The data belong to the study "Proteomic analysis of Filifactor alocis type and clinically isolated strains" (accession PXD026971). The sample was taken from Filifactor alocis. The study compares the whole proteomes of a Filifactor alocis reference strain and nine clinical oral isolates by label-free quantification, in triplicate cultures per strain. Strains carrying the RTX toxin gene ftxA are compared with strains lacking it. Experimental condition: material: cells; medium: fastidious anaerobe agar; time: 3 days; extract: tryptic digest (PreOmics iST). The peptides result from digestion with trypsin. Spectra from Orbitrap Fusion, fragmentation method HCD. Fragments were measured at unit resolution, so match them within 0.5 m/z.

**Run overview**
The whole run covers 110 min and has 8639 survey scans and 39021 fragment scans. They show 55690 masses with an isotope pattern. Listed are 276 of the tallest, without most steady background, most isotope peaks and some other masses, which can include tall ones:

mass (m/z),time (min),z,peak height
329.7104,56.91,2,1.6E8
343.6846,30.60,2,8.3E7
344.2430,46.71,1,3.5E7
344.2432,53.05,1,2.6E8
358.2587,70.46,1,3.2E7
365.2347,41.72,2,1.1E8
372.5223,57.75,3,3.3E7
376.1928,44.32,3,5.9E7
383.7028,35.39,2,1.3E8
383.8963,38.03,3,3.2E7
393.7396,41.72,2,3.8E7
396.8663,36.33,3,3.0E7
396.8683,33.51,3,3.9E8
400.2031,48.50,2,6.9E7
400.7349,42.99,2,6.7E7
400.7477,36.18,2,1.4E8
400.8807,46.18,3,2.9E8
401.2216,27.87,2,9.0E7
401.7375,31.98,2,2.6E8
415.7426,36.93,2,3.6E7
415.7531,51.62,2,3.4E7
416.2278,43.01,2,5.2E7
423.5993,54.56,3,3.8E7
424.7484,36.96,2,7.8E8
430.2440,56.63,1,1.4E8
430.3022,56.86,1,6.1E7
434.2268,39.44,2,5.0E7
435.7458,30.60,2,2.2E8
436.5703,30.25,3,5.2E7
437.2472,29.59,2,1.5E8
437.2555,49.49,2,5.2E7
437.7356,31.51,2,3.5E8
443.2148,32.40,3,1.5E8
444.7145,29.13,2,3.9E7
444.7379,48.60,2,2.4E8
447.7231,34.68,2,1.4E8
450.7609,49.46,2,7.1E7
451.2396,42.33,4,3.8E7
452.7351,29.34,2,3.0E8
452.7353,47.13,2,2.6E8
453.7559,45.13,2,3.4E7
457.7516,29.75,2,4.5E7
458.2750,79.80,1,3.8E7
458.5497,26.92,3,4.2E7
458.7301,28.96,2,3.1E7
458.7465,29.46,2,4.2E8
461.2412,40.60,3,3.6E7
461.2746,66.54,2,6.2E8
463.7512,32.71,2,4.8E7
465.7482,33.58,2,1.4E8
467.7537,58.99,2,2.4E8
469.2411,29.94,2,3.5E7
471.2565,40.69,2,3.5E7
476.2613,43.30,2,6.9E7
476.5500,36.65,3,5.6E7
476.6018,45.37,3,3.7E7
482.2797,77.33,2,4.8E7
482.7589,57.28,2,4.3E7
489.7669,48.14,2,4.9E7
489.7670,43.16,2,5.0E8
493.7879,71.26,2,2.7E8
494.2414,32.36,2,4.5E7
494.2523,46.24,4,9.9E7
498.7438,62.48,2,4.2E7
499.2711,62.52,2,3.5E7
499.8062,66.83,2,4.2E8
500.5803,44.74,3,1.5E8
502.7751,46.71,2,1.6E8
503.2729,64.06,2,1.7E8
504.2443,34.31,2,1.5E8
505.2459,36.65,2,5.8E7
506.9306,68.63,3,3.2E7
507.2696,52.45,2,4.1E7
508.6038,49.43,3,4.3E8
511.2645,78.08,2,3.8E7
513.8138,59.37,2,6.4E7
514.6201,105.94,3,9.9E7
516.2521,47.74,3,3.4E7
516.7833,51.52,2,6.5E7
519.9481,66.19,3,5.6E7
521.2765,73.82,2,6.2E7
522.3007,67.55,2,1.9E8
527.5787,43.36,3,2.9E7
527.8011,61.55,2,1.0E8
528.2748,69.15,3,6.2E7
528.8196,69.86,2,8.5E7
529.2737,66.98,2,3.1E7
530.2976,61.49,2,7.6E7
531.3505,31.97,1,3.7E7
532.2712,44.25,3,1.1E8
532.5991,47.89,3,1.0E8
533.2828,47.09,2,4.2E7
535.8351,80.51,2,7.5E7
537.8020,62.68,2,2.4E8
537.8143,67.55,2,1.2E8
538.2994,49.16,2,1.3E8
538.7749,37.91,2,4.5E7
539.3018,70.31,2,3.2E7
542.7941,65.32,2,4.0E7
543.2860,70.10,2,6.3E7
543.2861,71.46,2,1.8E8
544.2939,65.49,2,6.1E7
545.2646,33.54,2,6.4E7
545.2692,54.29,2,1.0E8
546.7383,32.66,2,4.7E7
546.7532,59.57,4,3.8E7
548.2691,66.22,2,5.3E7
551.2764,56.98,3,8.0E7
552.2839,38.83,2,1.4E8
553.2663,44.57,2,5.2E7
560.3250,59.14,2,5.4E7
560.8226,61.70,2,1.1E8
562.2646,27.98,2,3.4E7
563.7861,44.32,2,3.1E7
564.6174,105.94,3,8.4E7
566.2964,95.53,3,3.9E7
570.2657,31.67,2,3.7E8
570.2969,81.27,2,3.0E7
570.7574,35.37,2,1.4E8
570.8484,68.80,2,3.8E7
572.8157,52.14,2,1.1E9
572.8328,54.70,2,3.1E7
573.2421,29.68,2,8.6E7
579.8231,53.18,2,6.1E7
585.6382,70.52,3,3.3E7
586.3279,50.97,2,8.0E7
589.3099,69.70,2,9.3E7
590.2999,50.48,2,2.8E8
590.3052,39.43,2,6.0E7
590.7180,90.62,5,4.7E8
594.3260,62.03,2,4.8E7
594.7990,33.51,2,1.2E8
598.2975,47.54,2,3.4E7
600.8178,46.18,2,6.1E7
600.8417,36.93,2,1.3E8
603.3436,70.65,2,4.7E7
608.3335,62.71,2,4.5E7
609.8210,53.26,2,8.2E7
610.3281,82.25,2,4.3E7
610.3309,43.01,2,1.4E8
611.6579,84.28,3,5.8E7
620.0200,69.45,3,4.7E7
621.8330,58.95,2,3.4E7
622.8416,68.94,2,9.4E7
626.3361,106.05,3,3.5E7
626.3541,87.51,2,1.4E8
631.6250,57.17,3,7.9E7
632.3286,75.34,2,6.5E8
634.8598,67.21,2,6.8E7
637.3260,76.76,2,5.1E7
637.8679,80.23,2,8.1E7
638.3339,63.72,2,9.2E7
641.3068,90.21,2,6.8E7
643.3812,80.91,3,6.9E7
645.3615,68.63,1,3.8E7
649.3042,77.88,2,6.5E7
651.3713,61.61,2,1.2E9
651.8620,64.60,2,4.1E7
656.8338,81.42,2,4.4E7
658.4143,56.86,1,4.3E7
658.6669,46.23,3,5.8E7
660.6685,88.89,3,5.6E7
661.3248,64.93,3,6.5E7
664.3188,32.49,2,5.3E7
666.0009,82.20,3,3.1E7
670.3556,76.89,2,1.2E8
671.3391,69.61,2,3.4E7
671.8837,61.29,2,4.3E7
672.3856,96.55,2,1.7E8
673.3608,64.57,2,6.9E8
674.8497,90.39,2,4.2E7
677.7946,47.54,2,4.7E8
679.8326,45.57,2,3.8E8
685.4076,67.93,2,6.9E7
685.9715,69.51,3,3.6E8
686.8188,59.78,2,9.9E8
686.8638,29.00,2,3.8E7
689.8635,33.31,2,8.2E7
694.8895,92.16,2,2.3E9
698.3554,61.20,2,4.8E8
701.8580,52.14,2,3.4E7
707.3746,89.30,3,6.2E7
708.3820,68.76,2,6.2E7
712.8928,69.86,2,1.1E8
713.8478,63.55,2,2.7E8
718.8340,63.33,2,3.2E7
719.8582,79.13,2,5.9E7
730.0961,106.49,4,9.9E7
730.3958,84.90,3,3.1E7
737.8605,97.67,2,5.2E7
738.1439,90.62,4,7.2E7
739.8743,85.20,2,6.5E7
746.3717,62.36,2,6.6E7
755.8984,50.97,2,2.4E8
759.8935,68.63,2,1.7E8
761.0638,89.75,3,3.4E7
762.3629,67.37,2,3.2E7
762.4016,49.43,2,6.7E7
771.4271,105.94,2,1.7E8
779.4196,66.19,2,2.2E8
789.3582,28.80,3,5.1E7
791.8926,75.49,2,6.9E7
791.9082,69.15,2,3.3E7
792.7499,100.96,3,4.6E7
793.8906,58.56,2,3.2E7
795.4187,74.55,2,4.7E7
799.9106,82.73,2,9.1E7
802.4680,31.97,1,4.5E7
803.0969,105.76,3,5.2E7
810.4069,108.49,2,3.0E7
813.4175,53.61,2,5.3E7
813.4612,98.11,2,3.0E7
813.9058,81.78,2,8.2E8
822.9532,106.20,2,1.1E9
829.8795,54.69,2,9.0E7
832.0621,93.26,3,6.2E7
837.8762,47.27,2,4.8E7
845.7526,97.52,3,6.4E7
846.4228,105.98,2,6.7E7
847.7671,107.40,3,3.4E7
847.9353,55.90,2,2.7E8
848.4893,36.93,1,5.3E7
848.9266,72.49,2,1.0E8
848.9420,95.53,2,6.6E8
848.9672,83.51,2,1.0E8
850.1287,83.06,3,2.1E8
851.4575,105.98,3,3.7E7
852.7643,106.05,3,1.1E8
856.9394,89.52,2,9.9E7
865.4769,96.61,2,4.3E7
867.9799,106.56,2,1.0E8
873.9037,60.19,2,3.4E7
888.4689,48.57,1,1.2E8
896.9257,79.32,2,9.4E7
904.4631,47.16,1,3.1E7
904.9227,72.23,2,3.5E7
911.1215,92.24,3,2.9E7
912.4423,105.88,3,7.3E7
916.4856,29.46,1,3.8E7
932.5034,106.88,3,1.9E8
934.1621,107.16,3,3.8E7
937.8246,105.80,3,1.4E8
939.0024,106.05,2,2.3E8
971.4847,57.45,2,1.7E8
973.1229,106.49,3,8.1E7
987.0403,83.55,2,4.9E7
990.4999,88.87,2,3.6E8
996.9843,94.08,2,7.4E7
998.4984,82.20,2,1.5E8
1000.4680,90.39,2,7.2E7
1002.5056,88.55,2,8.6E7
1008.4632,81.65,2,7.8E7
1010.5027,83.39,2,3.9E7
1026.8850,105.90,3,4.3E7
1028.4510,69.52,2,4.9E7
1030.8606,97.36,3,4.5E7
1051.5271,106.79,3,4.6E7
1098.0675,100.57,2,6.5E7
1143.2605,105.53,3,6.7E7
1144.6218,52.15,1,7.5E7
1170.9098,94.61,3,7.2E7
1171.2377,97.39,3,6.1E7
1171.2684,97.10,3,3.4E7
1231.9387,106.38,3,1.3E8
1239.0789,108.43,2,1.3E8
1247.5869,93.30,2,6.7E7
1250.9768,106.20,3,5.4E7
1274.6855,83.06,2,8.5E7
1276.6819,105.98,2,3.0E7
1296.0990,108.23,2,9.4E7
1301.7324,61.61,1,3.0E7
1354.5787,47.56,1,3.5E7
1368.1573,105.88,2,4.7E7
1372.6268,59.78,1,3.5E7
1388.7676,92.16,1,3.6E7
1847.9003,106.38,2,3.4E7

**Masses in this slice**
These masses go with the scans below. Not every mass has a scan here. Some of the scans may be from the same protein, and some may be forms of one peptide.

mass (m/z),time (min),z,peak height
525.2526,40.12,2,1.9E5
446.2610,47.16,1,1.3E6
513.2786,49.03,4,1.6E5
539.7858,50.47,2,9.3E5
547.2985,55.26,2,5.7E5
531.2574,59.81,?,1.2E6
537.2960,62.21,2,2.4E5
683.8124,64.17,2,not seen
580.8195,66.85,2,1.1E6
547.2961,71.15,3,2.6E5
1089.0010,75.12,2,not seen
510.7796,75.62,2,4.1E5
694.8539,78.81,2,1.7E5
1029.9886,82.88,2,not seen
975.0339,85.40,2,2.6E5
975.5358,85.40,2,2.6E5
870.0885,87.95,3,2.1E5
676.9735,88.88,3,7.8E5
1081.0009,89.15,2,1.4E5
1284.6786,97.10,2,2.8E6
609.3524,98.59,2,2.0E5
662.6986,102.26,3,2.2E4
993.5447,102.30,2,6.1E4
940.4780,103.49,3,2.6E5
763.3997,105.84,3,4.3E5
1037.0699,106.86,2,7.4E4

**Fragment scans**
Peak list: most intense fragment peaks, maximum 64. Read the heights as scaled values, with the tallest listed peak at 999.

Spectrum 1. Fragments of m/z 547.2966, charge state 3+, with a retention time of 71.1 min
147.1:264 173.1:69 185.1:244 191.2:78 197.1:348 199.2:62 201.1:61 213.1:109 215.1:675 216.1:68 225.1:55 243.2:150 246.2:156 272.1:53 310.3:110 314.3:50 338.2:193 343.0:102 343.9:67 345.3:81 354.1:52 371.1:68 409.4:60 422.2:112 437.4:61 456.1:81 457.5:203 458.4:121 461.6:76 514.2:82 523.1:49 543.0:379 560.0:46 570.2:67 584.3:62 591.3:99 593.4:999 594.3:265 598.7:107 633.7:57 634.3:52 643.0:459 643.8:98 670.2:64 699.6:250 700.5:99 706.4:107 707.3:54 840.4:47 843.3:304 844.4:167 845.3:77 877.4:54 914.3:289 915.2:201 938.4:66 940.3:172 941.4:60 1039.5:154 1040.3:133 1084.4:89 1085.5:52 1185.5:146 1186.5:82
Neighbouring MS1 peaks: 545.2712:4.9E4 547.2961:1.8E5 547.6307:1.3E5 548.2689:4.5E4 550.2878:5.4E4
Assignments:
| m/z | ion |
|---|---|
| 147.1 | y1 +K |
| 246.2 | y2 +V |
| 345.3 | y3 +V |
| 173.1 | y3^2 |
| 591.3 | y5 +MD |
| 706.4 | y6 +D |
| 843.3 | y7 +H |
| 422.2 | y7^2 |
| 914.3 | y8 +A |
| 457.5 | y8^2 |
| 514.2 | y9^2 +I |
| 1084.4 | y10 +G |
| 543.0 | y10^2 |
| 1185.5 | y11 +T |
| 593.4 | y11^2 |
| 643.0 | y12^2 +V |
| 699.6 | y13^2 +I |
| 243.2 | b2 +EI |
| 584.3 | y11-H2O^2 |
| 633.7 | y12-H2O^2 |
| 225.1 | b2-H2O |
| 338.2 | b3-H2O |
| 215.1 | a2 |
| 707.3 | y6 M+1 |
| 844.4 | y7 M+1 |
| 915.2 | y8 M+1 |
| 1085.5 | y10 M+1 |
| 1186.5 | y11 M+1 |
ID: EIIVTGIAHDMDVVK
Posterior probability: 99%
Protein: Aspartokinase (HMPREF0389_00760, D6GPY6)

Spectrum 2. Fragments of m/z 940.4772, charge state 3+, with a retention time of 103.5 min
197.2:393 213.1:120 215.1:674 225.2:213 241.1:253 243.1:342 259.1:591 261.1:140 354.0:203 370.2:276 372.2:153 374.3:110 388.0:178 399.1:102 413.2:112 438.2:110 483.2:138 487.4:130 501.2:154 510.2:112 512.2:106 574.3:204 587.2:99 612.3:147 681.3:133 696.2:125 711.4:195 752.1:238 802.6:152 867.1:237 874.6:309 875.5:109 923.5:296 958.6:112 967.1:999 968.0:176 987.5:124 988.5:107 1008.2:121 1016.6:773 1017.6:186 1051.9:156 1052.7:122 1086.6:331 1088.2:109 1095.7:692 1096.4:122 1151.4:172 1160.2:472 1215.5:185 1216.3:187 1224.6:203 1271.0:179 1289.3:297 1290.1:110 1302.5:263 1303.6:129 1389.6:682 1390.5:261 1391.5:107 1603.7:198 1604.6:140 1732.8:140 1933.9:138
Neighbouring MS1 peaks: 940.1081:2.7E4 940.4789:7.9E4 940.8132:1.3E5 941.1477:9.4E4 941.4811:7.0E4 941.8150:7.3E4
Assignments:
| m/z | ion |
|---|---|
| 261.1 | y2 +NK |
| 374.3 | y3 +L |
| 487.4 | y4 +I |
| 574.3 | y5 +S |
| 711.4 | y6 +H |
| 874.6 | y7 +Y |
| 987.5 | y8 +L |
| 1086.6 | y9 +V |
| 1302.5 | y11 +SE |
| 1389.6 | y12 +S |
| 752.1 | y13^2 +I |
| 1603.7 | y14 +T |
| 802.6 | y14^2 |
| 1732.8 | y15 +E |
| 867.1 | y15^2 |
| 923.5 | y16^2 +L |
| 967.1 | y17^2 +S |
| 1016.6 | y18^2 +V |
| 1051.9 | y19^2 +A |
| 1095.7 | y20^2 +S |
| 1160.2 | y21^2 +E |
| 1224.6 | y22^2 +E |
| 1289.3 | y23^2 +E |
| 243.1 | b2 +EI |
| 372.2 | b3 +E |
| 501.2 | b4 +E |
| 225.2 | b2-H2O |
| 354.0 | b3-H2O |
| 483.2 | b4-H2O |
| 612.3 | b5-H2O |
| 1271.0 | b23-H2O^2 |
| 215.1 | a2 |
| 875.5 | y7 M+1 |
| 1303.6 | y11 M+1 |
| 1390.5 | y12 M+1 |
ID: EIEEESAVSLETISSEVLYHSILNK
Posterior probability: 99%
Protein: Polysaccharide pyruvyl transferase CsaB (csaB, E8RK74)

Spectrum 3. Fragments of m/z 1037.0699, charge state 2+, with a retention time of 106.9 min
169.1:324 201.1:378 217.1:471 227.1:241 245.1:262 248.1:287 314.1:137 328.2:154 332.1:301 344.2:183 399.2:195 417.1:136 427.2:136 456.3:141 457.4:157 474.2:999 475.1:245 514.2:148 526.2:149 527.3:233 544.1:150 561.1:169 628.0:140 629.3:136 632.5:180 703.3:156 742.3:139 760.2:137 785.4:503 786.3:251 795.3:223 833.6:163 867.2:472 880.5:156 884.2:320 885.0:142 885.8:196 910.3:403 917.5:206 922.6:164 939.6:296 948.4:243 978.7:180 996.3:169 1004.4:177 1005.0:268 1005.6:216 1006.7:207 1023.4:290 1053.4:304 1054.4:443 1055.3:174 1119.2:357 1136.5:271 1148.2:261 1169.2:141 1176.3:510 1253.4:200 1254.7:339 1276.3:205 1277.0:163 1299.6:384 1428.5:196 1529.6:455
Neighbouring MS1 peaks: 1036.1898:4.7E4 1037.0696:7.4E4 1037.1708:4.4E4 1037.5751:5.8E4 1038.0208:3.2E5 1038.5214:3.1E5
Assignments: none
ID: no reliable match

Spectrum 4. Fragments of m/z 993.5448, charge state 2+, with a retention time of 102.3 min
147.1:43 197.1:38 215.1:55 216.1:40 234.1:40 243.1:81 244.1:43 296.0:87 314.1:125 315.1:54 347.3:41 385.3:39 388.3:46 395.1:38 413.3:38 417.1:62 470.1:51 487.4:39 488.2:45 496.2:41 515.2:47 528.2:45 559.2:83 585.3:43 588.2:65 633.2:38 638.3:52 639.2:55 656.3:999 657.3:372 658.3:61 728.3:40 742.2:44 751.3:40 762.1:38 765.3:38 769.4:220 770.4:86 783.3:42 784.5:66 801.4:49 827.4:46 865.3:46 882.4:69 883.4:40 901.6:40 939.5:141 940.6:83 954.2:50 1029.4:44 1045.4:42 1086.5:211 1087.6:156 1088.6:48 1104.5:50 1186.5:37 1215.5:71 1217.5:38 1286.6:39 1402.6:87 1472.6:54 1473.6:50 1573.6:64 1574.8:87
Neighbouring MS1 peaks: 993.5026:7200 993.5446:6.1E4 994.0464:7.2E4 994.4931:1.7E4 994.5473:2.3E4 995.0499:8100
Assignments:
| m/z | ion |
|---|---|
| 147.1 | y1 +K |
| 234.1 | y2 +S |
| 347.3 | y3 +L |
| 559.2 | y5 +PD |
| 656.3 | y6 +P |
| 769.4 | y7 +I |
| 939.5 | y9 +GI |
| 470.1 | y9^2 |
| 1286.6 | y12 +TVF |
| 1472.6 | y14 +AD |
| 243.1 | b2 +EI |
| 314.1 | b3 +A |
| 413.3 | b4 +V |
| 585.3 | b6 +TA |
| 801.4 | b8 +DT |
| 1104.5 | b11 +VFG |
| 1217.5 | b12 +I |
| 638.3 | y6-H2O |
| 639.2 | y6-NH3 |
| 751.3 | y7-H2O |
| 296.0 | b3-H2O |
| 395.1 | b4-H2O |
| 496.2 | b5-H2O |
| 783.3 | b8-H2O |
| 1029.4 | b10-H2O |
| 215.1 | a2 |
| 385.3 | a4 |
| 1086.5 | y10 or b11-H2O |
| 657.3 | y6 M+1 |
| 770.4 | y7 M+1 |
| 940.6 | y9 M+1 |
| 1473.6 | y14 M+1 |
ID: EIAVTADTVFGIIPPDLSK
Posterior probability: 99%
Protein: Polysaccharide pyruvyl transferase CsaB (csaB, E8RK74)

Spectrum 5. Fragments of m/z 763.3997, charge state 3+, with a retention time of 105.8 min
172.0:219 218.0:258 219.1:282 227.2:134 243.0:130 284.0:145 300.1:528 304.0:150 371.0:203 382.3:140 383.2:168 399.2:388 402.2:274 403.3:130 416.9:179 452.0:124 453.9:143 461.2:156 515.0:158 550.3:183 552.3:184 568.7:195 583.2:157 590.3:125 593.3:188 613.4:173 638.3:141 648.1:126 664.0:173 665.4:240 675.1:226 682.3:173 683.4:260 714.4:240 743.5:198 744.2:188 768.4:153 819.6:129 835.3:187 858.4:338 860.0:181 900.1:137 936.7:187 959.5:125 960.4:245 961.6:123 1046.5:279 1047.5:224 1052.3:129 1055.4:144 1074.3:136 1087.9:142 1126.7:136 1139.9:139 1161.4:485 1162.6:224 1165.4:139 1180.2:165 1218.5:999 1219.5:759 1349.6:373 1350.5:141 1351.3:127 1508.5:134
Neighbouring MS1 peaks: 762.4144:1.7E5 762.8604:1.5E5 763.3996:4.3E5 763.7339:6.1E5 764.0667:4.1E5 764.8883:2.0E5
Assignments:
| m/z | ion |
|---|---|
| 218.0 | y2 +AK |
| 402.2 | y4 +AL |
| 743.5 | y7 +DLI |
| 858.4 | y8 +D |
| 959.5 | y9 +T |
| 1046.5 | y10 +S |
| 1161.4 | y11 +D |
| 1218.5 | y12 +G |
| 1349.6 | y13 +M |
| 172.0 | b2 +GN |
| 300.1 | b3 +Q |
| 399.2 | b4 +V |
| 682.3 | b7 +VAI |
| 552.3 | b6-NH3 |
| 665.4 | b14^2 or b7-NH3 |
| 1047.5 | y10 M+1 |
| 1162.6 | y11 M+1 |
| 1219.5 | y12 M+1 |
| 1350.5 | y13 M+1 |
ID: GNQVVAIVSAMGDSTDDLIALAK
Posterior probability: 99%
Protein: Aspartokinase (HMPREF0389_00760, D6GPY6)

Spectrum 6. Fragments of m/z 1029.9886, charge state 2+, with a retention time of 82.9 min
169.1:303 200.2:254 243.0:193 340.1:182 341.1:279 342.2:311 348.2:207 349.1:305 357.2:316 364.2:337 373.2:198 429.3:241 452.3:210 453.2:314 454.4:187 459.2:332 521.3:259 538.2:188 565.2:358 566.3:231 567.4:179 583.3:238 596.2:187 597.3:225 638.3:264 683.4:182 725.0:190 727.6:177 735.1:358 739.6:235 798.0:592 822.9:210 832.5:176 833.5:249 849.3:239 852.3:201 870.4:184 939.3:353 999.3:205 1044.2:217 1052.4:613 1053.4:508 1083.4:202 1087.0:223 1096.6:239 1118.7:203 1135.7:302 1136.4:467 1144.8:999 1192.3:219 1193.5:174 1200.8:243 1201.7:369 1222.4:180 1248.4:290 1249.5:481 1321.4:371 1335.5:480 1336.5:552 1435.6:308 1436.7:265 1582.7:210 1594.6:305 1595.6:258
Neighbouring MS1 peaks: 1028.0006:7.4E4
Assignments:
| m/z | ion |
|---|---|
| 349.1 | y3 +SSR |
| 521.3 | y5 +AT |
| 1249.5 | y13 |
| 1336.5 | y14 +S |
| 1435.6 | y15 +V |
| 1582.7 | y16 +F |
| 364.2 | b3 +TM(ox)D |
| 849.3 | b8-H2O |
| 596.2 | a5 |
| 1436.7 | y15 M+1 |
ID: TM(ox)DLFVSGGGSLLQ(deam)DATSSR
Posterior probability: 75%
Protein: Polysaccharide pyruvyl transferase CsaB (csaB, E8RK74), if the peptide is right

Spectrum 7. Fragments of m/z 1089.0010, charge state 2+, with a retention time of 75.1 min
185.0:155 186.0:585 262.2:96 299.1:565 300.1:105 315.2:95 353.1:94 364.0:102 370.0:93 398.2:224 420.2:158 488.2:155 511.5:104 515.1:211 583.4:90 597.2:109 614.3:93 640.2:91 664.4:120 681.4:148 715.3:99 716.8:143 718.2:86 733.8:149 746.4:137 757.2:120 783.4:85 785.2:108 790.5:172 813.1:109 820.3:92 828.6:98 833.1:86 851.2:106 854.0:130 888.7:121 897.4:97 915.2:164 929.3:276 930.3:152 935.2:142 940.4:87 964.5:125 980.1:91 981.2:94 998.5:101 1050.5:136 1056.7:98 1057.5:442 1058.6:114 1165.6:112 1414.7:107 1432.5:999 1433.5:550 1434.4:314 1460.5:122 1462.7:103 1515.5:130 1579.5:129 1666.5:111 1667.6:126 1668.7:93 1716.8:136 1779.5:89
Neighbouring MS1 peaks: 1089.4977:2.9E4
Assignments:
| m/z | ion |
|---|---|
| 262.2 | y2 +DK |
| 420.2 | y4 +SA |
| 757.2 | y7 +SSY |
| 929.3 | y9 +GD |
| 1057.5 | y10 +Q |
| 1432.5 | y13 +PMF |
| 716.8 | y13^2 |
| 1579.5 | y14 +M(ox) |
| 790.5 | y14^2 |
| 1666.5 | y15 +S |
| 186.0 | b2 +GQ |
| 299.1 | b3 +L |
| 398.2 | b4 +V |
| 315.2 | y3-H2O |
| 930.3 | y9 M+1 |
| 1058.6 | y10 M+1 |
| 1433.5 | y13 M+1 |
| 1667.6 | y15 M+1 |
ID: GQLVLSM(ox)PMFQGDSSYSADK
Posterior probability: 99%
Protein: DUF4261 domain-containing protein (HMPREF0389_01159, D6GSS2)

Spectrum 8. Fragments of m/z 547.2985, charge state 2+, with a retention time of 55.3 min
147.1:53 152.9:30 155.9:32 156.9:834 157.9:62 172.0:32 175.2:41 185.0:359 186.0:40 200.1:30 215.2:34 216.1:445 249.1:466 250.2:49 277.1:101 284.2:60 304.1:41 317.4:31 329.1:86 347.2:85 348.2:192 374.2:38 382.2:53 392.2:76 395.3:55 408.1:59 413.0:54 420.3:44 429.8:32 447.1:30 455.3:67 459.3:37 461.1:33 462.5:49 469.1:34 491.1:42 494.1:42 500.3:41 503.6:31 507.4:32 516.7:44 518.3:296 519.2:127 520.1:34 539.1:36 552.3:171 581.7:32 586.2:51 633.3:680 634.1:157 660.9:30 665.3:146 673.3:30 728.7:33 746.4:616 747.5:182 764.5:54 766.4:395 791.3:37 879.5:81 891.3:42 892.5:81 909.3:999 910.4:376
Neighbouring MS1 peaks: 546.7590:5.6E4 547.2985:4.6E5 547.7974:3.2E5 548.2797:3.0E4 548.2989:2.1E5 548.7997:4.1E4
Assignments:
| m/z | ion |
|---|---|
| 147.1 | y1 +K |
| 347.2 | y3 +SL |
| 518.3 | y5 +GN |
| 633.3 | y6 +D |
| 746.4 | y7 +L |
| 909.3 | y8 +Y |
| 185.0 | b2 +AI |
| 348.2 | b3 +Y |
| 892.5 | y8-NH3 |
| 156.9 | a2 |
| 519.2 | y5 M+1 |
| 634.1 | y6 M+1 |
| 747.5 | y7 M+1 |
| 910.4 | y8 M+1 |
ID: AIYLDGNSLK
Posterior probability: 99%
Protein: DUF4261 domain-containing protein (HMPREF0389_01159, D6GSS2)

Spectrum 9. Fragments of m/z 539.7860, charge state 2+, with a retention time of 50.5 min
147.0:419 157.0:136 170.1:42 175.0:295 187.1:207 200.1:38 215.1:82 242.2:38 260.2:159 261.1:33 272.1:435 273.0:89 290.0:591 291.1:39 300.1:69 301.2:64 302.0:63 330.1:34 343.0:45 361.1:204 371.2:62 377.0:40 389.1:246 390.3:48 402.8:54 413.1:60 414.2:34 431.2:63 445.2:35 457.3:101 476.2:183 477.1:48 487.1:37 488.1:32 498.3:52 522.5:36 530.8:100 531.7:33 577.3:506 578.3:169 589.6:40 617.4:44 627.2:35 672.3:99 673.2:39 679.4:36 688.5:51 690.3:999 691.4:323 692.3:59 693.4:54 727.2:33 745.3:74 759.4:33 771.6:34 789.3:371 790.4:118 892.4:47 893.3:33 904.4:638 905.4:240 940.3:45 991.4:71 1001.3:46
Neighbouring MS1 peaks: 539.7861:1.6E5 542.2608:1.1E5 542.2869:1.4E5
Assignments:
| m/z | ion |
|---|---|
| 260.2 | y2 +LK |
| 476.2 | y4 +SE |
| 577.3 | y5 +T |
| 690.3 | y6 +L |
| 789.3 | y7 +V |
| 904.4 | y8 +D |
| 991.4 | y9 +S |
| 175.0 | b2 +SS |
| 290.0 | b3 +D |
| 242.2 | y2-H2O |
| 157.0 | b2-H2O |
| 272.1 | b3-H2O |
| 361.1 | a4 |
| 147.0 | y1 or a2 |
| 389.1 | b4 or y3 |
| 672.3 | y6-H2O or b7-H2O |
| 530.8 | precursor-H2O^2 |
| 477.1 | y4 M+1 |
| 578.3 | y5 M+1 |
| 691.4 | y6 M+1 |
| 790.4 | y7 M+1 |
| 905.4 | y8 M+1 |
ID: SSDVLTSELK
Posterior probability: 99%
Protein: Lipoprotein (HMPREF0389_00972, D6GQJ7)

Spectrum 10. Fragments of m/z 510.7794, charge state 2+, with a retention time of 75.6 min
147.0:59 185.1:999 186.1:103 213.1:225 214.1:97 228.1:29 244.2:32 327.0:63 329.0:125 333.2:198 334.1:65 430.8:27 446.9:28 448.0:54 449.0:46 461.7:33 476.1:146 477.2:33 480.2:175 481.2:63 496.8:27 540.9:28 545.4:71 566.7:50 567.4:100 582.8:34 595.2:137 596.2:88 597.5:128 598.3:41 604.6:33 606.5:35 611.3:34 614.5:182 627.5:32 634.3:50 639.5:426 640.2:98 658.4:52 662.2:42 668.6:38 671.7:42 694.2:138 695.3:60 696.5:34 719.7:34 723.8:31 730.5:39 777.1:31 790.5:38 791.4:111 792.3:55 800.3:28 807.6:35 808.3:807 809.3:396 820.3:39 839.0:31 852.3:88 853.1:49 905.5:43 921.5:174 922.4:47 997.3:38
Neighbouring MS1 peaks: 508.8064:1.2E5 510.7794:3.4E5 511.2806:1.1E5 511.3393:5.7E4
Assignments:
| m/z | ion |
|---|---|
| 147.0 | y1 +K |
| 333.2 | y2 +W |
| 480.2 | y3 +F |
| 595.2 | y4 +D |
| 694.2 | y5 +V |
| 808.3 | y6 +N |
| 921.5 | y7 +I |
| 213.1 | b2 +VI |
| 791.4 | y6-NH3 |
| 185.1 | a2 |
| 481.2 | y3 M+1 |
| 695.3 | y5 M+1 |
| 792.3 | y6-NH3 M+1 |
| 809.3 | y6 M+1 |
| 922.4 | y7 M+1 |
ID: VINVDFWK
Posterior probability: 99%
Protein: Uncharacterized protein (HMPREF0389_00711, D6GPT8)

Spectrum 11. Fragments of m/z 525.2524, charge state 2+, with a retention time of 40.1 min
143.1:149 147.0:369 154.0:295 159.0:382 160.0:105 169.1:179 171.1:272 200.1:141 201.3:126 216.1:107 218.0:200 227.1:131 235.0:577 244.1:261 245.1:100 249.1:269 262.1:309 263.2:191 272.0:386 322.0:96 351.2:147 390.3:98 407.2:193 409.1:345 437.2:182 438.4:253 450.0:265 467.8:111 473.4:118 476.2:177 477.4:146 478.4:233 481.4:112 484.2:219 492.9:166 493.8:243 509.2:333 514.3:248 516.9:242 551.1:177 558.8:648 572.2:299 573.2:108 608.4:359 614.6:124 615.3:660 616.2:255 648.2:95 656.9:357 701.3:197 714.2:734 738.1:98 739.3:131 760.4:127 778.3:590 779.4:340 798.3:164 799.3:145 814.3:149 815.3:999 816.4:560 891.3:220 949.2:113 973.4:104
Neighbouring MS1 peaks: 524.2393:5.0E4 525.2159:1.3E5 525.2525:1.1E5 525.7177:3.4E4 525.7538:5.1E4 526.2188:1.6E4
Assignments:
| m/z | ion |
|---|---|
| 147.0 | y1 +K |
| 351.2 | y3 +GM(ox) |
| 514.3 | y4 +Y |
| 615.3 | y5 +T |
| 778.3 | y6 +Y |
| 891.3 | y7 +L |
| 159.0 | b2 +TG |
| 272.0 | b3 +L |
| 244.1 | a3 |
| 616.2 | y5 M+1 |
| 779.4 | y6 M+1 |
ID: TGLYTYGM(ox)K
Posterior probability: 99%
Protein: DUF4261 domain-containing protein (HMPREF0389_01159, D6GSS2)

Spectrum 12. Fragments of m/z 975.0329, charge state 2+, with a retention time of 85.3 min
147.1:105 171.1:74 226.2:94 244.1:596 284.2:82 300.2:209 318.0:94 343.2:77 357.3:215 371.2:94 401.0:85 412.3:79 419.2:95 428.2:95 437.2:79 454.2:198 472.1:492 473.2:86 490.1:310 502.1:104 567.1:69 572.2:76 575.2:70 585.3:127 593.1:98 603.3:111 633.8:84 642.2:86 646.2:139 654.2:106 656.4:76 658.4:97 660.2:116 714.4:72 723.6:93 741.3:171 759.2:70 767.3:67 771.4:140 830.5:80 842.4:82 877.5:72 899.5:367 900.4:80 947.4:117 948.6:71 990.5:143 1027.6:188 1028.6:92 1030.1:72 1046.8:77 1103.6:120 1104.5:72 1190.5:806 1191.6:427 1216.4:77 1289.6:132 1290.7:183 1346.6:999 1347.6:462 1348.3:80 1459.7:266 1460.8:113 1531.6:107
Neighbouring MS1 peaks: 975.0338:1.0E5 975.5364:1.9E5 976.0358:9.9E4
Assignments:
| m/z | ion |
|---|---|
| 147.1 | y1 +K |
| 244.1 | y2 +P |
| 357.3 | y3 +L |
| 771.4 | y7 |
| 842.4 | y8 +A |
| 899.5 | y9 +G |
| 1027.6 | y10 +Q |
| 1190.5 | y11 +Y |
| 1289.6 | y12 +V |
| 1346.6 | y13 +G |
| 1459.7 | y14 +I |
| 318.0 | b3 +TSE |
| 419.2 | b4 +T |
| 490.1 | b5 +A |
| 603.3 | b6 +I |
| 660.2 | b7 +G |
| 759.2 | b8 +V |
| 226.2 | y2-H2O |
| 171.1 | b2-H2O |
| 300.2 | b3-H2O |
| 401.0 | b4-H2O |
| 472.1 | b5-H2O |
| 585.3 | b6-H2O |
| 642.2 | b7-H2O |
| 741.3 | b8-H2O |
| 575.2 | a6 |
| 473.2 | b5-H2O M+1 |
| 900.4 | y9 M+1 |
| 1028.6 | y10 M+1 |
| 1191.6 | y11 M+1 |
| 1347.6 | y13 M+1 |
| 1460.8 | y14 M+1 |
ID: TSETAIGVYQGASTLLLPK
Posterior probability: 99%
Protein: DUF4261 domain-containing protein (HMPREF0389_01159, D6GSS2)

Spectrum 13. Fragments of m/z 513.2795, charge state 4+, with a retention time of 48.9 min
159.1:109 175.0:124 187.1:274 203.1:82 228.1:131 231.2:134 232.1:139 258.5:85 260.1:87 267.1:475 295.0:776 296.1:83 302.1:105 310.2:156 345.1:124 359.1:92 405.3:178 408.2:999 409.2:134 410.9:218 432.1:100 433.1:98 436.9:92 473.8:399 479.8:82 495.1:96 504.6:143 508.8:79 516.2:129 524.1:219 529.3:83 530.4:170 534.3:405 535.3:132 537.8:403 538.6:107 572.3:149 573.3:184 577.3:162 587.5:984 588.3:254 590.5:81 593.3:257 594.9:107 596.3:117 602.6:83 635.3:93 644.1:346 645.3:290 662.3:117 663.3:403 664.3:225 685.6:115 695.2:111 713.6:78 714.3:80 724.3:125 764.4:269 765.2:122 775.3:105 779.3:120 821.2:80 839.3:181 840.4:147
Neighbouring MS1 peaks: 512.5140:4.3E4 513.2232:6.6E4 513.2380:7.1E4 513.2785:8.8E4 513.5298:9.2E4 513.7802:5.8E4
Assignments:
| m/z | ion |
|---|---|
| 175.0 | y1 +R |
| 405.3 | y3 +TE |
| 534.3 | y4 +E |
| 663.3 | y5 +E |
| 764.4 | y6 +T |
| 779.3 | y13^2 |
| 228.1 | b2 +VQ |
| 537.8 | b9^2 |
| 587.5 | b10^2 +V |
| 644.1 | b11^2 +L |
| 516.2 | y4-H2O |
| 508.8 | precursor-H2O^4 |
| 535.3 | y4 M+1 |
| 664.3 | y5 M+1 |
| 765.2 | y6 M+1 |
ID: VQHETIRPLVLTEETER
Posterior probability: 99%
Protein: Lipoprotein (HMPREF0389_00972, D6GQJ7)

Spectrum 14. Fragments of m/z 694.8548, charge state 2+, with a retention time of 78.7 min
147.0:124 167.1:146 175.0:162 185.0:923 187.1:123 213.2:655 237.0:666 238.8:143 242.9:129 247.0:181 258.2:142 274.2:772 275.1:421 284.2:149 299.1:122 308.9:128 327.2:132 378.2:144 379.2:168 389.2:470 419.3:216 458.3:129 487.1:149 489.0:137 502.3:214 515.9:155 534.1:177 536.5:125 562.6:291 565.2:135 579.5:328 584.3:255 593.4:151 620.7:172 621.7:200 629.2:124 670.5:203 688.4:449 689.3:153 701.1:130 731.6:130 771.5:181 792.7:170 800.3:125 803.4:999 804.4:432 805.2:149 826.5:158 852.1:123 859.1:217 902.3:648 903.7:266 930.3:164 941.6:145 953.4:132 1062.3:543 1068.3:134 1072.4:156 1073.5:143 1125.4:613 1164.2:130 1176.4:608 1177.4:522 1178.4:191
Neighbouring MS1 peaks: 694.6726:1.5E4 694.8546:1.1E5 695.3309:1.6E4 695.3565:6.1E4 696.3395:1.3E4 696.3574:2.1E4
Assignments:
| m/z | ion |
|---|---|
| 175.0 | y1 +R |
| 274.2 | y2 +V |
| 389.2 | y3 +D |
| 502.3 | y4 +I |
| 688.4 | y5 +W |
| 803.4 | y6 +D |
| 902.3 | y7 +V |
| 1062.3 | y8 +C(cam) |
| 1176.4 | y9 +N |
| 213.2 | b2 +VL |
| 327.2 | b3 +N |
| 487.1 | b4 +C(cam) |
| 185.0 | a2 |
| 299.1 | a3 |
| 689.3 | y5 M+1 |
| 804.4 | y6 M+1 |
| 1177.4 | y9 M+1 |
ID: VLNC(cam)VDWIDVR
Posterior probability: 99%
Protein: Polysaccharide pyruvyl transferase CsaB (csaB, E8RK74)

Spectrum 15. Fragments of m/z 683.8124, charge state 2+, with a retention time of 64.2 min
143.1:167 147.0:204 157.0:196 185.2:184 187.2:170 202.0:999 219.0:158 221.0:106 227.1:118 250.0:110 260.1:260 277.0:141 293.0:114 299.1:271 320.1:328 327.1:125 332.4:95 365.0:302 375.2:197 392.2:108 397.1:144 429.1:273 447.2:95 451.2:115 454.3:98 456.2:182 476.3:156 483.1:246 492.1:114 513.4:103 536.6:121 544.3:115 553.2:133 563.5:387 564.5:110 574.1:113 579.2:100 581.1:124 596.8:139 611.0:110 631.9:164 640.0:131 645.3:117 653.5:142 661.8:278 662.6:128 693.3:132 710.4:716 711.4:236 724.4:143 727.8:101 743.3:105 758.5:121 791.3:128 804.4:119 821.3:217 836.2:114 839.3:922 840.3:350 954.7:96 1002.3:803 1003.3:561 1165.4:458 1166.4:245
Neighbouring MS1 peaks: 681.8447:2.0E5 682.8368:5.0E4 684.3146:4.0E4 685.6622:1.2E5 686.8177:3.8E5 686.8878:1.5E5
Assignments:
| m/z | ion |
|---|---|
| 147.0 | y1 +K |
| 260.1 | y2 +L |
| 375.2 | y3 +D |
| 476.3 | y4 +T |
| 710.4 | y6 +FS |
| 839.3 | y7 +E |
| 1002.3 | y8 +Y |
| 1165.4 | y9 +Y |
| 202.0 | b2 +SN |
| 365.0 | b3 +Y |
| 693.3 | y6-NH3 |
| 821.3 | y7-H2O |
| 711.4 | y6 M+1 |
| 840.3 | y7 M+1 |
| 1003.3 | y8 M+1 |
| 1166.4 | y9 M+1 |
ID: SNYYEFSTDLK
Posterior probability: 99%
Protein: Lipoprotein (HMPREF0389_00972, D6GQJ7)

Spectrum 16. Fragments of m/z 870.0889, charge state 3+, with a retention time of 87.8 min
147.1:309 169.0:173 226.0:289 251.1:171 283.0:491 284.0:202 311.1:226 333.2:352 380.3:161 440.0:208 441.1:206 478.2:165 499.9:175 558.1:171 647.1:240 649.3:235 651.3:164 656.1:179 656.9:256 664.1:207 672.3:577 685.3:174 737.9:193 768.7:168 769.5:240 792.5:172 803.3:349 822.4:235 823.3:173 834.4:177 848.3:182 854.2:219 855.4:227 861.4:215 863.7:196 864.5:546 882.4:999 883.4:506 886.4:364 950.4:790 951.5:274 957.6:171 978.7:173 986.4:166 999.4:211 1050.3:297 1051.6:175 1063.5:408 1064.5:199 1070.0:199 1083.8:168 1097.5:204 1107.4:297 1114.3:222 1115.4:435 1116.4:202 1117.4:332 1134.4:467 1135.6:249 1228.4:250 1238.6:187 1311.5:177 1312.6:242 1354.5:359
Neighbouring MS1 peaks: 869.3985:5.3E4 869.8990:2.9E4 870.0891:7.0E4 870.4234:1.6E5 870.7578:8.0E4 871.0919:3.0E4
Assignments: none
ID: none found

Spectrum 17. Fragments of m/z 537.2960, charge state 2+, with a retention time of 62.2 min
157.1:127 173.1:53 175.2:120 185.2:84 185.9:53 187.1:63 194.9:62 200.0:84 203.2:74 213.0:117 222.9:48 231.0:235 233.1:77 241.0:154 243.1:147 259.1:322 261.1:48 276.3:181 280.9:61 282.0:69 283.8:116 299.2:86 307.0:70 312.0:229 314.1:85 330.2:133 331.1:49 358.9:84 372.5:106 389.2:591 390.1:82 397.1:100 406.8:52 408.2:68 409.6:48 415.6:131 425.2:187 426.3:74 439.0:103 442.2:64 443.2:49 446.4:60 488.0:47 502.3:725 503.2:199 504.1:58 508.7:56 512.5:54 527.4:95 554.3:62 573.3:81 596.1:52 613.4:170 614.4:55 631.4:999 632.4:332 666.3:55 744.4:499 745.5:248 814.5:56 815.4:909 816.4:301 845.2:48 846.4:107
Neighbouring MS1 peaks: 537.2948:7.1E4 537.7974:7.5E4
Assignments:
| m/z | ion |
|---|---|
| 175.2 | y1 +R |
| 389.2 | y3 +IT |
| 502.3 | y4 +I |
| 631.4 | y5 +E |
| 744.4 | y6 +L |
| 815.4 | y7 +A |
| 408.2 | y7^2 |
| 259.1 | b2 +EE |
| 330.2 | b3 +A |
| 443.2 | b4 +L |
| 157.1 | y1-H2O |
| 613.4 | y5-H2O |
| 241.0 | b2-H2O |
| 312.0 | b3-H2O |
| 425.2 | b4-H2O |
| 554.3 | b5-H2O |
| 231.0 | a2 |
| 390.1 | y3 M+1 |
| 426.3 | b4-H2O M+1 |
| 503.2 | y4 M+1 |
| 614.4 | y5-H2O M+1 |
| 632.4 | y5 M+1 |
| 745.5 | y6 M+1 |
| 816.4 | y7 M+1 |
ID: EEALEIITR
Posterior probability: 99%
Protein: Aspartokinase (HMPREF0389_00760, D6GPY6)

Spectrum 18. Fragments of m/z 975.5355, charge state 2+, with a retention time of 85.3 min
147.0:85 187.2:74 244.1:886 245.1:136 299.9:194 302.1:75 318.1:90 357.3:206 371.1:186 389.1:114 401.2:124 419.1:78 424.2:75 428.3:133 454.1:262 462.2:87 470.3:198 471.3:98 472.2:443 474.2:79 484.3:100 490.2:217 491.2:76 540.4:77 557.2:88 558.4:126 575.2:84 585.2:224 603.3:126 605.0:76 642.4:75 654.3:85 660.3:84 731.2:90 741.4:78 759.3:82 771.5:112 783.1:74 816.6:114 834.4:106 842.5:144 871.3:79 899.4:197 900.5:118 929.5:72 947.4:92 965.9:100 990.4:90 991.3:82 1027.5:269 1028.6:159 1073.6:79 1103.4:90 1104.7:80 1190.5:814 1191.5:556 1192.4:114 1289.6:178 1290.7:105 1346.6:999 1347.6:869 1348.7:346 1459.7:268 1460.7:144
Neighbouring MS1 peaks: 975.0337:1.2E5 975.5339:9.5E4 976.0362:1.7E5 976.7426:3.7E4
Assignments:
| m/z | ion |
|---|---|
| 147.0 | y1 +K |
| 244.1 | y2 +P |
| 357.3 | y3 +L |
| 470.3 | y4 +L |
| 771.5 | y7 +STL |
| 842.5 | y8 +A |
| 899.4 | y9 +G |
| 1027.5 | y10 +Q |
| 1190.5 | y11 +Y |
| 1289.6 | y12 +V |
| 1346.6 | y13 +G |
| 1459.7 | y14 +I |
| 816.6 | y16^2 +TA |
| 318.1 | b3 +TSE |
| 419.1 | b4 +T |
| 490.2 | b5 +A |
| 603.3 | b6 +I |
| 660.3 | b7 +G |
| 759.3 | b8 +V |
| 299.9 | b3-H2O |
| 401.2 | b4-H2O |
| 472.2 | b5-H2O |
| 585.2 | b6-H2O |
| 642.4 | b7-H2O |
| 741.4 | b8-H2O |
| 462.2 | a5 |
| 575.2 | a6 |
| 731.2 | a8 |
| 965.9 | precursor-H2O^2 |
| 491.2 | b5 M+1 |
| 900.5 | y9 M+1 |
| 1028.6 | y10 M+1 |
| 1191.5 | y11 M+1 |
| 1290.7 | y12 M+1 |
| 1347.6 | y13 M+1 |
| 1460.7 | y14 M+1 |
ID: TSETAIGVYQGASTLLLPK at M+1
Posterior probability: 99%
Protein: DUF4261 domain-containing protein (HMPREF0389_01159, D6GSS2)

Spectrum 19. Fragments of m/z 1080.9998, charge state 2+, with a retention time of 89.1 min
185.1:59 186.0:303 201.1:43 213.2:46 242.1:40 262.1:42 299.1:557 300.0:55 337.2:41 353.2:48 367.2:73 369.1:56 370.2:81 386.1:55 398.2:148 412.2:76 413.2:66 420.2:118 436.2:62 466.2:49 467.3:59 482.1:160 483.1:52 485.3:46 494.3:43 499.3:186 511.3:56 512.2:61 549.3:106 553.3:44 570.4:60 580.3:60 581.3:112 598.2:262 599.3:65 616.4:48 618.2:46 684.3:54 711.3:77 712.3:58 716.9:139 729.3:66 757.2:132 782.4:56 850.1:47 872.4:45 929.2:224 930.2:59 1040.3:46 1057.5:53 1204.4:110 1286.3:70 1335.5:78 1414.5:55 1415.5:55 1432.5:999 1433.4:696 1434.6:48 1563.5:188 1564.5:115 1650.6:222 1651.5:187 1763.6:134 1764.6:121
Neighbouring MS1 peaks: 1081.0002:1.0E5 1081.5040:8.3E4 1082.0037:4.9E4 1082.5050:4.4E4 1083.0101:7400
Relative to scan 7, the neutral mass is about 16.00 Da lighter. The peaks in common include scan 7's b4, y2, y4, y7, y9, y10, y13 and y13^2. Shifted by that mass, divided by the ion's charge: scan 7's y14 to 1563.5, y14^2 to 782.4, y15 to 1650.6.
Assignments:
| m/z | ion |
|---|---|
| 262.1 | y2 +DK |
| 420.2 | y4 +SA |
| 757.2 | y7 +SSY |
| 872.4 | y8 +D |
| 929.2 | y9 +G |
| 1057.5 | y10 +Q |
| 1204.4 | y11 +F |
| 1335.5 | y12 +M |
| 1432.5 | y13 +P |
| 716.9 | y13^2 |
| 1563.5 | y14 +M |
| 782.4 | y14^2 |
| 1650.6 | y15 +S |
| 1763.6 | y16 +L |
| 186.0 | b2 +GQ |
| 299.1 | b3 +L |
| 398.2 | b4 +V |
| 511.3 | b5 +L |
| 598.2 | b6 +S |
| 729.3 | b7 +M |
| 1040.3 | y10-NH3 |
| 1414.5 | y13-H2O |
| 1415.5 | y13-NH3 |
| 494.3 | b5-NH3 |
| 580.3 | b6-H2O |
| 581.3 | b6-NH3 |
| 711.3 | b7-H2O |
| 370.2 | a4 |
| 570.4 | a6 |
| 599.3 | b6 M+1 |
| 930.2 | y9 M+1 |
| 1433.4 | y13 M+1 |
| 1564.5 | y14 M+1 |
| 1651.5 | y15 M+1 |
| 1764.6 | y16 M+1 |
ID: GQLVLSMPMFQGDSSYSADK
Posterior probability: 99%
Protein: DUF4261 domain-containing protein (HMPREF0389_01159, D6GSS2)

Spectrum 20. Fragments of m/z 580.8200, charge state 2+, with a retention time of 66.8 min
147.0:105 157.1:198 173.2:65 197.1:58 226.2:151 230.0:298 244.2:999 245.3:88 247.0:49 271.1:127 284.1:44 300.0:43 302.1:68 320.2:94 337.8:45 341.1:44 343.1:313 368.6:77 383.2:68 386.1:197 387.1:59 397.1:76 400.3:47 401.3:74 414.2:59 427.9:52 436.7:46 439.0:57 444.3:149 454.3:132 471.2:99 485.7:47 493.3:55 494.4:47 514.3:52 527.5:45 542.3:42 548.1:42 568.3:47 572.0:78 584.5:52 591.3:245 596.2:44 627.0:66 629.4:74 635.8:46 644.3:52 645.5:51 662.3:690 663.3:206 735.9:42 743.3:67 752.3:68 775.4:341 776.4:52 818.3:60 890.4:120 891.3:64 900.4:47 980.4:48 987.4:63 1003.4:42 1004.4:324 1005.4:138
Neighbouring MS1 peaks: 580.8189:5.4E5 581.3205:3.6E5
Assignments:
| m/z | ion |
|---|---|
| 147.0 | y1 +K |
| 244.2 | y2 +P |
| 343.1 | y3 +V |
| 444.3 | y4 +T |
| 591.3 | y5 +F |
| 662.3 | y6 +A |
| 775.4 | y7 +I |
| 890.4 | y8 +D |
| 1004.4 | y9 +N |
| 157.1 | b2 +GV |
| 271.1 | b3 +N |
| 386.1 | b4 +D |
| 818.3 | b8 |
| 226.2 | y2-H2O |
| 644.3 | y6-H2O |
| 987.4 | y9-NH3 |
| 900.4 | b9-NH3 |
| 471.2 | a5 |
| 387.1 | b4 M+1 |
| 663.3 | y6 M+1 |
| 776.4 | y7 M+1 |
| 891.3 | y8 M+1 |
| 1005.4 | y9 M+1 |
ID: GVNDIAFTVPK
Posterior probability: 99%
Protein: Aspartokinase (HMPREF0389_00760, D6GPY6)

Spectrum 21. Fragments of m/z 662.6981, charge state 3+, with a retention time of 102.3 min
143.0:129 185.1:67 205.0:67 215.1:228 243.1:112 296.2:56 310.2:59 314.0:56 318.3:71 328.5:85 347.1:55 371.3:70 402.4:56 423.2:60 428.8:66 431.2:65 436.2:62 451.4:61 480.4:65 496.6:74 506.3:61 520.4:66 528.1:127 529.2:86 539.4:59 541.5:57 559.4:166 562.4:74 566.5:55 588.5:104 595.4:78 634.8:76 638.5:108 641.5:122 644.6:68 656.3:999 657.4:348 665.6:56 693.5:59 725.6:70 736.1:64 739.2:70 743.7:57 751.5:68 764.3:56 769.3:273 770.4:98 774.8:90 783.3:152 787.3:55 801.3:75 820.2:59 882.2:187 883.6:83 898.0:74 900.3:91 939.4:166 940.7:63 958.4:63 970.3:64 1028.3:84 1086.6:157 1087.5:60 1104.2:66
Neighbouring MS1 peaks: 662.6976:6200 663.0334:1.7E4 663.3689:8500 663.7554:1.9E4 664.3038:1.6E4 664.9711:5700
Same neutral mass as scan 4, in a different charge state and at about the same time. Recurring here: that scan's b2, b3, b8, y3, y5, y6, y7 and y9.
Assignments:
| m/z | ion |
|---|---|
| 347.1 | y3 +LSK |
| 559.4 | y5 +PD |
| 656.3 | y6 +P |
| 328.5 | y6^2 |
| 769.3 | y7 +I |
| 939.4 | y9 +GI |
| 1086.6 | y10 +F |
| 787.3 | y15^2 |
| 243.1 | b2 +EI |
| 314.0 | b3 +A |
| 801.3 | b8 |
| 900.3 | b9 +V |
| 296.2 | b3-H2O |
| 783.3 | b8-H2O |
| 215.1 | a2 |
| 657.4 | y6 M+1 |
| 770.4 | y7 M+1 |
| 1087.5 | y10 M+1 |
ID: EIAVTADTVFGIIPPDLSK
Posterior probability: 99%
Protein: Polysaccharide pyruvyl transferase CsaB (csaB, E8RK74)

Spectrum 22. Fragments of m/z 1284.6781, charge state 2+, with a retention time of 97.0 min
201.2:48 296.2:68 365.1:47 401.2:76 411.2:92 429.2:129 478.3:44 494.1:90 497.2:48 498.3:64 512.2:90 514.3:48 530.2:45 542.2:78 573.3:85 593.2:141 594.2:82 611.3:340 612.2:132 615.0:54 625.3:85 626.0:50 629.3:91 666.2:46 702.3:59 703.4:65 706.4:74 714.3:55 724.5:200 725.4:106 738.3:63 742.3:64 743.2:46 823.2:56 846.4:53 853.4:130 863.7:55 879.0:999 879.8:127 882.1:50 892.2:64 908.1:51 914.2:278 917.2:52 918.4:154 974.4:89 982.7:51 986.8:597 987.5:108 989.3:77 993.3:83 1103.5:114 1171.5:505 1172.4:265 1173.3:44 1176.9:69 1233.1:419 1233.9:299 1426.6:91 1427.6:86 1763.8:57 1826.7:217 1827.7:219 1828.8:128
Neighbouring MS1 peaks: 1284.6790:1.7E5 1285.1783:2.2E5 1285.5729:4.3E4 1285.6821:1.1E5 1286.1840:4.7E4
Assignments: none
ID: none found

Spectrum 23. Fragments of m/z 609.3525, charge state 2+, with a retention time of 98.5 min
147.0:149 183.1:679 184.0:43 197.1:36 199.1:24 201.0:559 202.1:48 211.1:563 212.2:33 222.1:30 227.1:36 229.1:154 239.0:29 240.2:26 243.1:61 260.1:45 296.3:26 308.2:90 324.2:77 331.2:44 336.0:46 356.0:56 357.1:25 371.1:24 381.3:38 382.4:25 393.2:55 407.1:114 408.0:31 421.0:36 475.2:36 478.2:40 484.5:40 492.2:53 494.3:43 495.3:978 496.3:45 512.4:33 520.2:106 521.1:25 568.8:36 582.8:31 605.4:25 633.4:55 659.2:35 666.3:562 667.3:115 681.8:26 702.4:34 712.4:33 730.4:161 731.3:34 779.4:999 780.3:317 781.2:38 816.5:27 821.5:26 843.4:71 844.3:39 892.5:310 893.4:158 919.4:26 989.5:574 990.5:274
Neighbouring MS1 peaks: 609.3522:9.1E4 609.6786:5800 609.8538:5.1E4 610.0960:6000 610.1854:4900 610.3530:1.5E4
Assignments:
| m/z | ion |
|---|---|
| 147.0 | y1 +K |
| 260.1 | y2 +I |
| 331.2 | y3 +A |
| 478.2 | y4 +F |
| 666.3 | y6 +GM |
| 779.4 | y7 +L |
| 892.5 | y8 +L |
| 989.5 | y9 +P |
| 495.3 | y9^2 |
| 229.1 | b2 +EV |
| 243.1 | y2-NH3 |
| 211.1 | b2-H2O |
| 308.2 | b3-H2O |
| 201.0 | a2 |
| 667.3 | y6 M+1 |
| 780.3 | y7 M+1 |
| 893.4 | y8 M+1 |
| 990.5 | y9 M+1 |
ID: EVPLLGMFAIK
Posterior probability: 99%
Protein: Lipoprotein (HMPREF0389_00972, D6GQJ7)

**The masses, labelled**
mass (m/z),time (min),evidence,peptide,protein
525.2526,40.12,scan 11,TGLYTYGM(ox)K,DUF4261 domain-containing protein (D6GSS2)
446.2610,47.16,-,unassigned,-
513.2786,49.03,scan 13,VQHETIRPLVLTEETER,Lipoprotein (D6GQJ7)
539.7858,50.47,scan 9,SSDVLTSELK,Lipoprotein (D6GQJ7)
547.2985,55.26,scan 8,AIYLDGNSLK,DUF4261 domain-containing protein (D6GSS2)
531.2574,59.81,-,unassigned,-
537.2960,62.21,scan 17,EEALEIITR,Aspartokinase (D6GPY6)
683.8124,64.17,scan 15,SNYYEFSTDLK,Lipoprotein (D6GQJ7)
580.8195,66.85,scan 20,GVNDIAFTVPK,Aspartokinase (D6GPY6)
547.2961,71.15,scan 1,EIIVTGIAHDMDVVK,Aspartokinase (D6GPY6)
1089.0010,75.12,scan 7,GQLVLSM(ox)PMFQGDSSYSADK,DUF4261 domain-containing protein (D6GSS2)
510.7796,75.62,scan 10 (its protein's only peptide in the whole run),VINVDFWK,Uncharacterized protein (D6GPT8) (rests on one peptide)
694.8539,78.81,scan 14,VLNC(cam)VDWIDVR,csaB
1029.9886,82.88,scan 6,TM(ox)DLFVSGGGSLLQ(deam)DATSSR (uncertain),"csaB, if the peptide is right"
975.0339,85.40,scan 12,TSETAIGVYQGASTLLLPK,DUF4261 domain-containing protein (D6GSS2)
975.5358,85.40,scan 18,TSETAIGVYQGASTLLLPK at M+1,DUF4261 domain-containing protein (D6GSS2)
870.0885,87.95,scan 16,unassigned,-
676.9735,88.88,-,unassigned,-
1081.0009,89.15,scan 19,GQLVLSMPMFQGDSSYSADK,DUF4261 domain-containing protein (D6GSS2)
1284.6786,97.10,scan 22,unassigned,-
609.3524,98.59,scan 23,EVPLLGMFAIK,Lipoprotein (D6GQJ7)
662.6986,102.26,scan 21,EIAVTADTVFGIIPPDLSK,csaB
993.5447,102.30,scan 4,EIAVTADTVFGIIPPDLSK,csaB
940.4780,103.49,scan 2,EIEEESAVSLETISSEVLYHSILNK,csaB
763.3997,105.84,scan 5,GNQVVAIVSAMGDSTDDLIALAK,Aspartokinase (D6GPY6)
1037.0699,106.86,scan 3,unassigned,-

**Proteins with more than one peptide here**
- Scans 1, 5, 17 and 20: 4 peptides of Aspartokinase (HMPREF0389_00760, D6GPY6). These scans cover residues 33-55, 249-263, 301-311 and 315-323 of its 406 residues.
- Scans 2, 4, 14 and 21: 3 peptides of Polysaccharide pyruvyl transferase CsaB (csaB, E8RK74). These scans cover residues 131-141, 157-175 and 307-331 of its 366 residues. Scan 6 may belong here too.
- Scans 7, 8, 11, 12, 18 and 19: 4 peptides of DUF4261 domain-containing protein (HMPREF0389_01159, D6GSS2). These scans cover residues 19-38, 136-154, 186-194 and 252-261 of its 264 residues.
- Scans 9, 13, 15 and 23: 4 peptides of Lipoprotein (HMPREF0389_00972, D6GQJ7). These scans cover residues 27-43, 52-62, 78-87 and 145-155 of its 186 residues.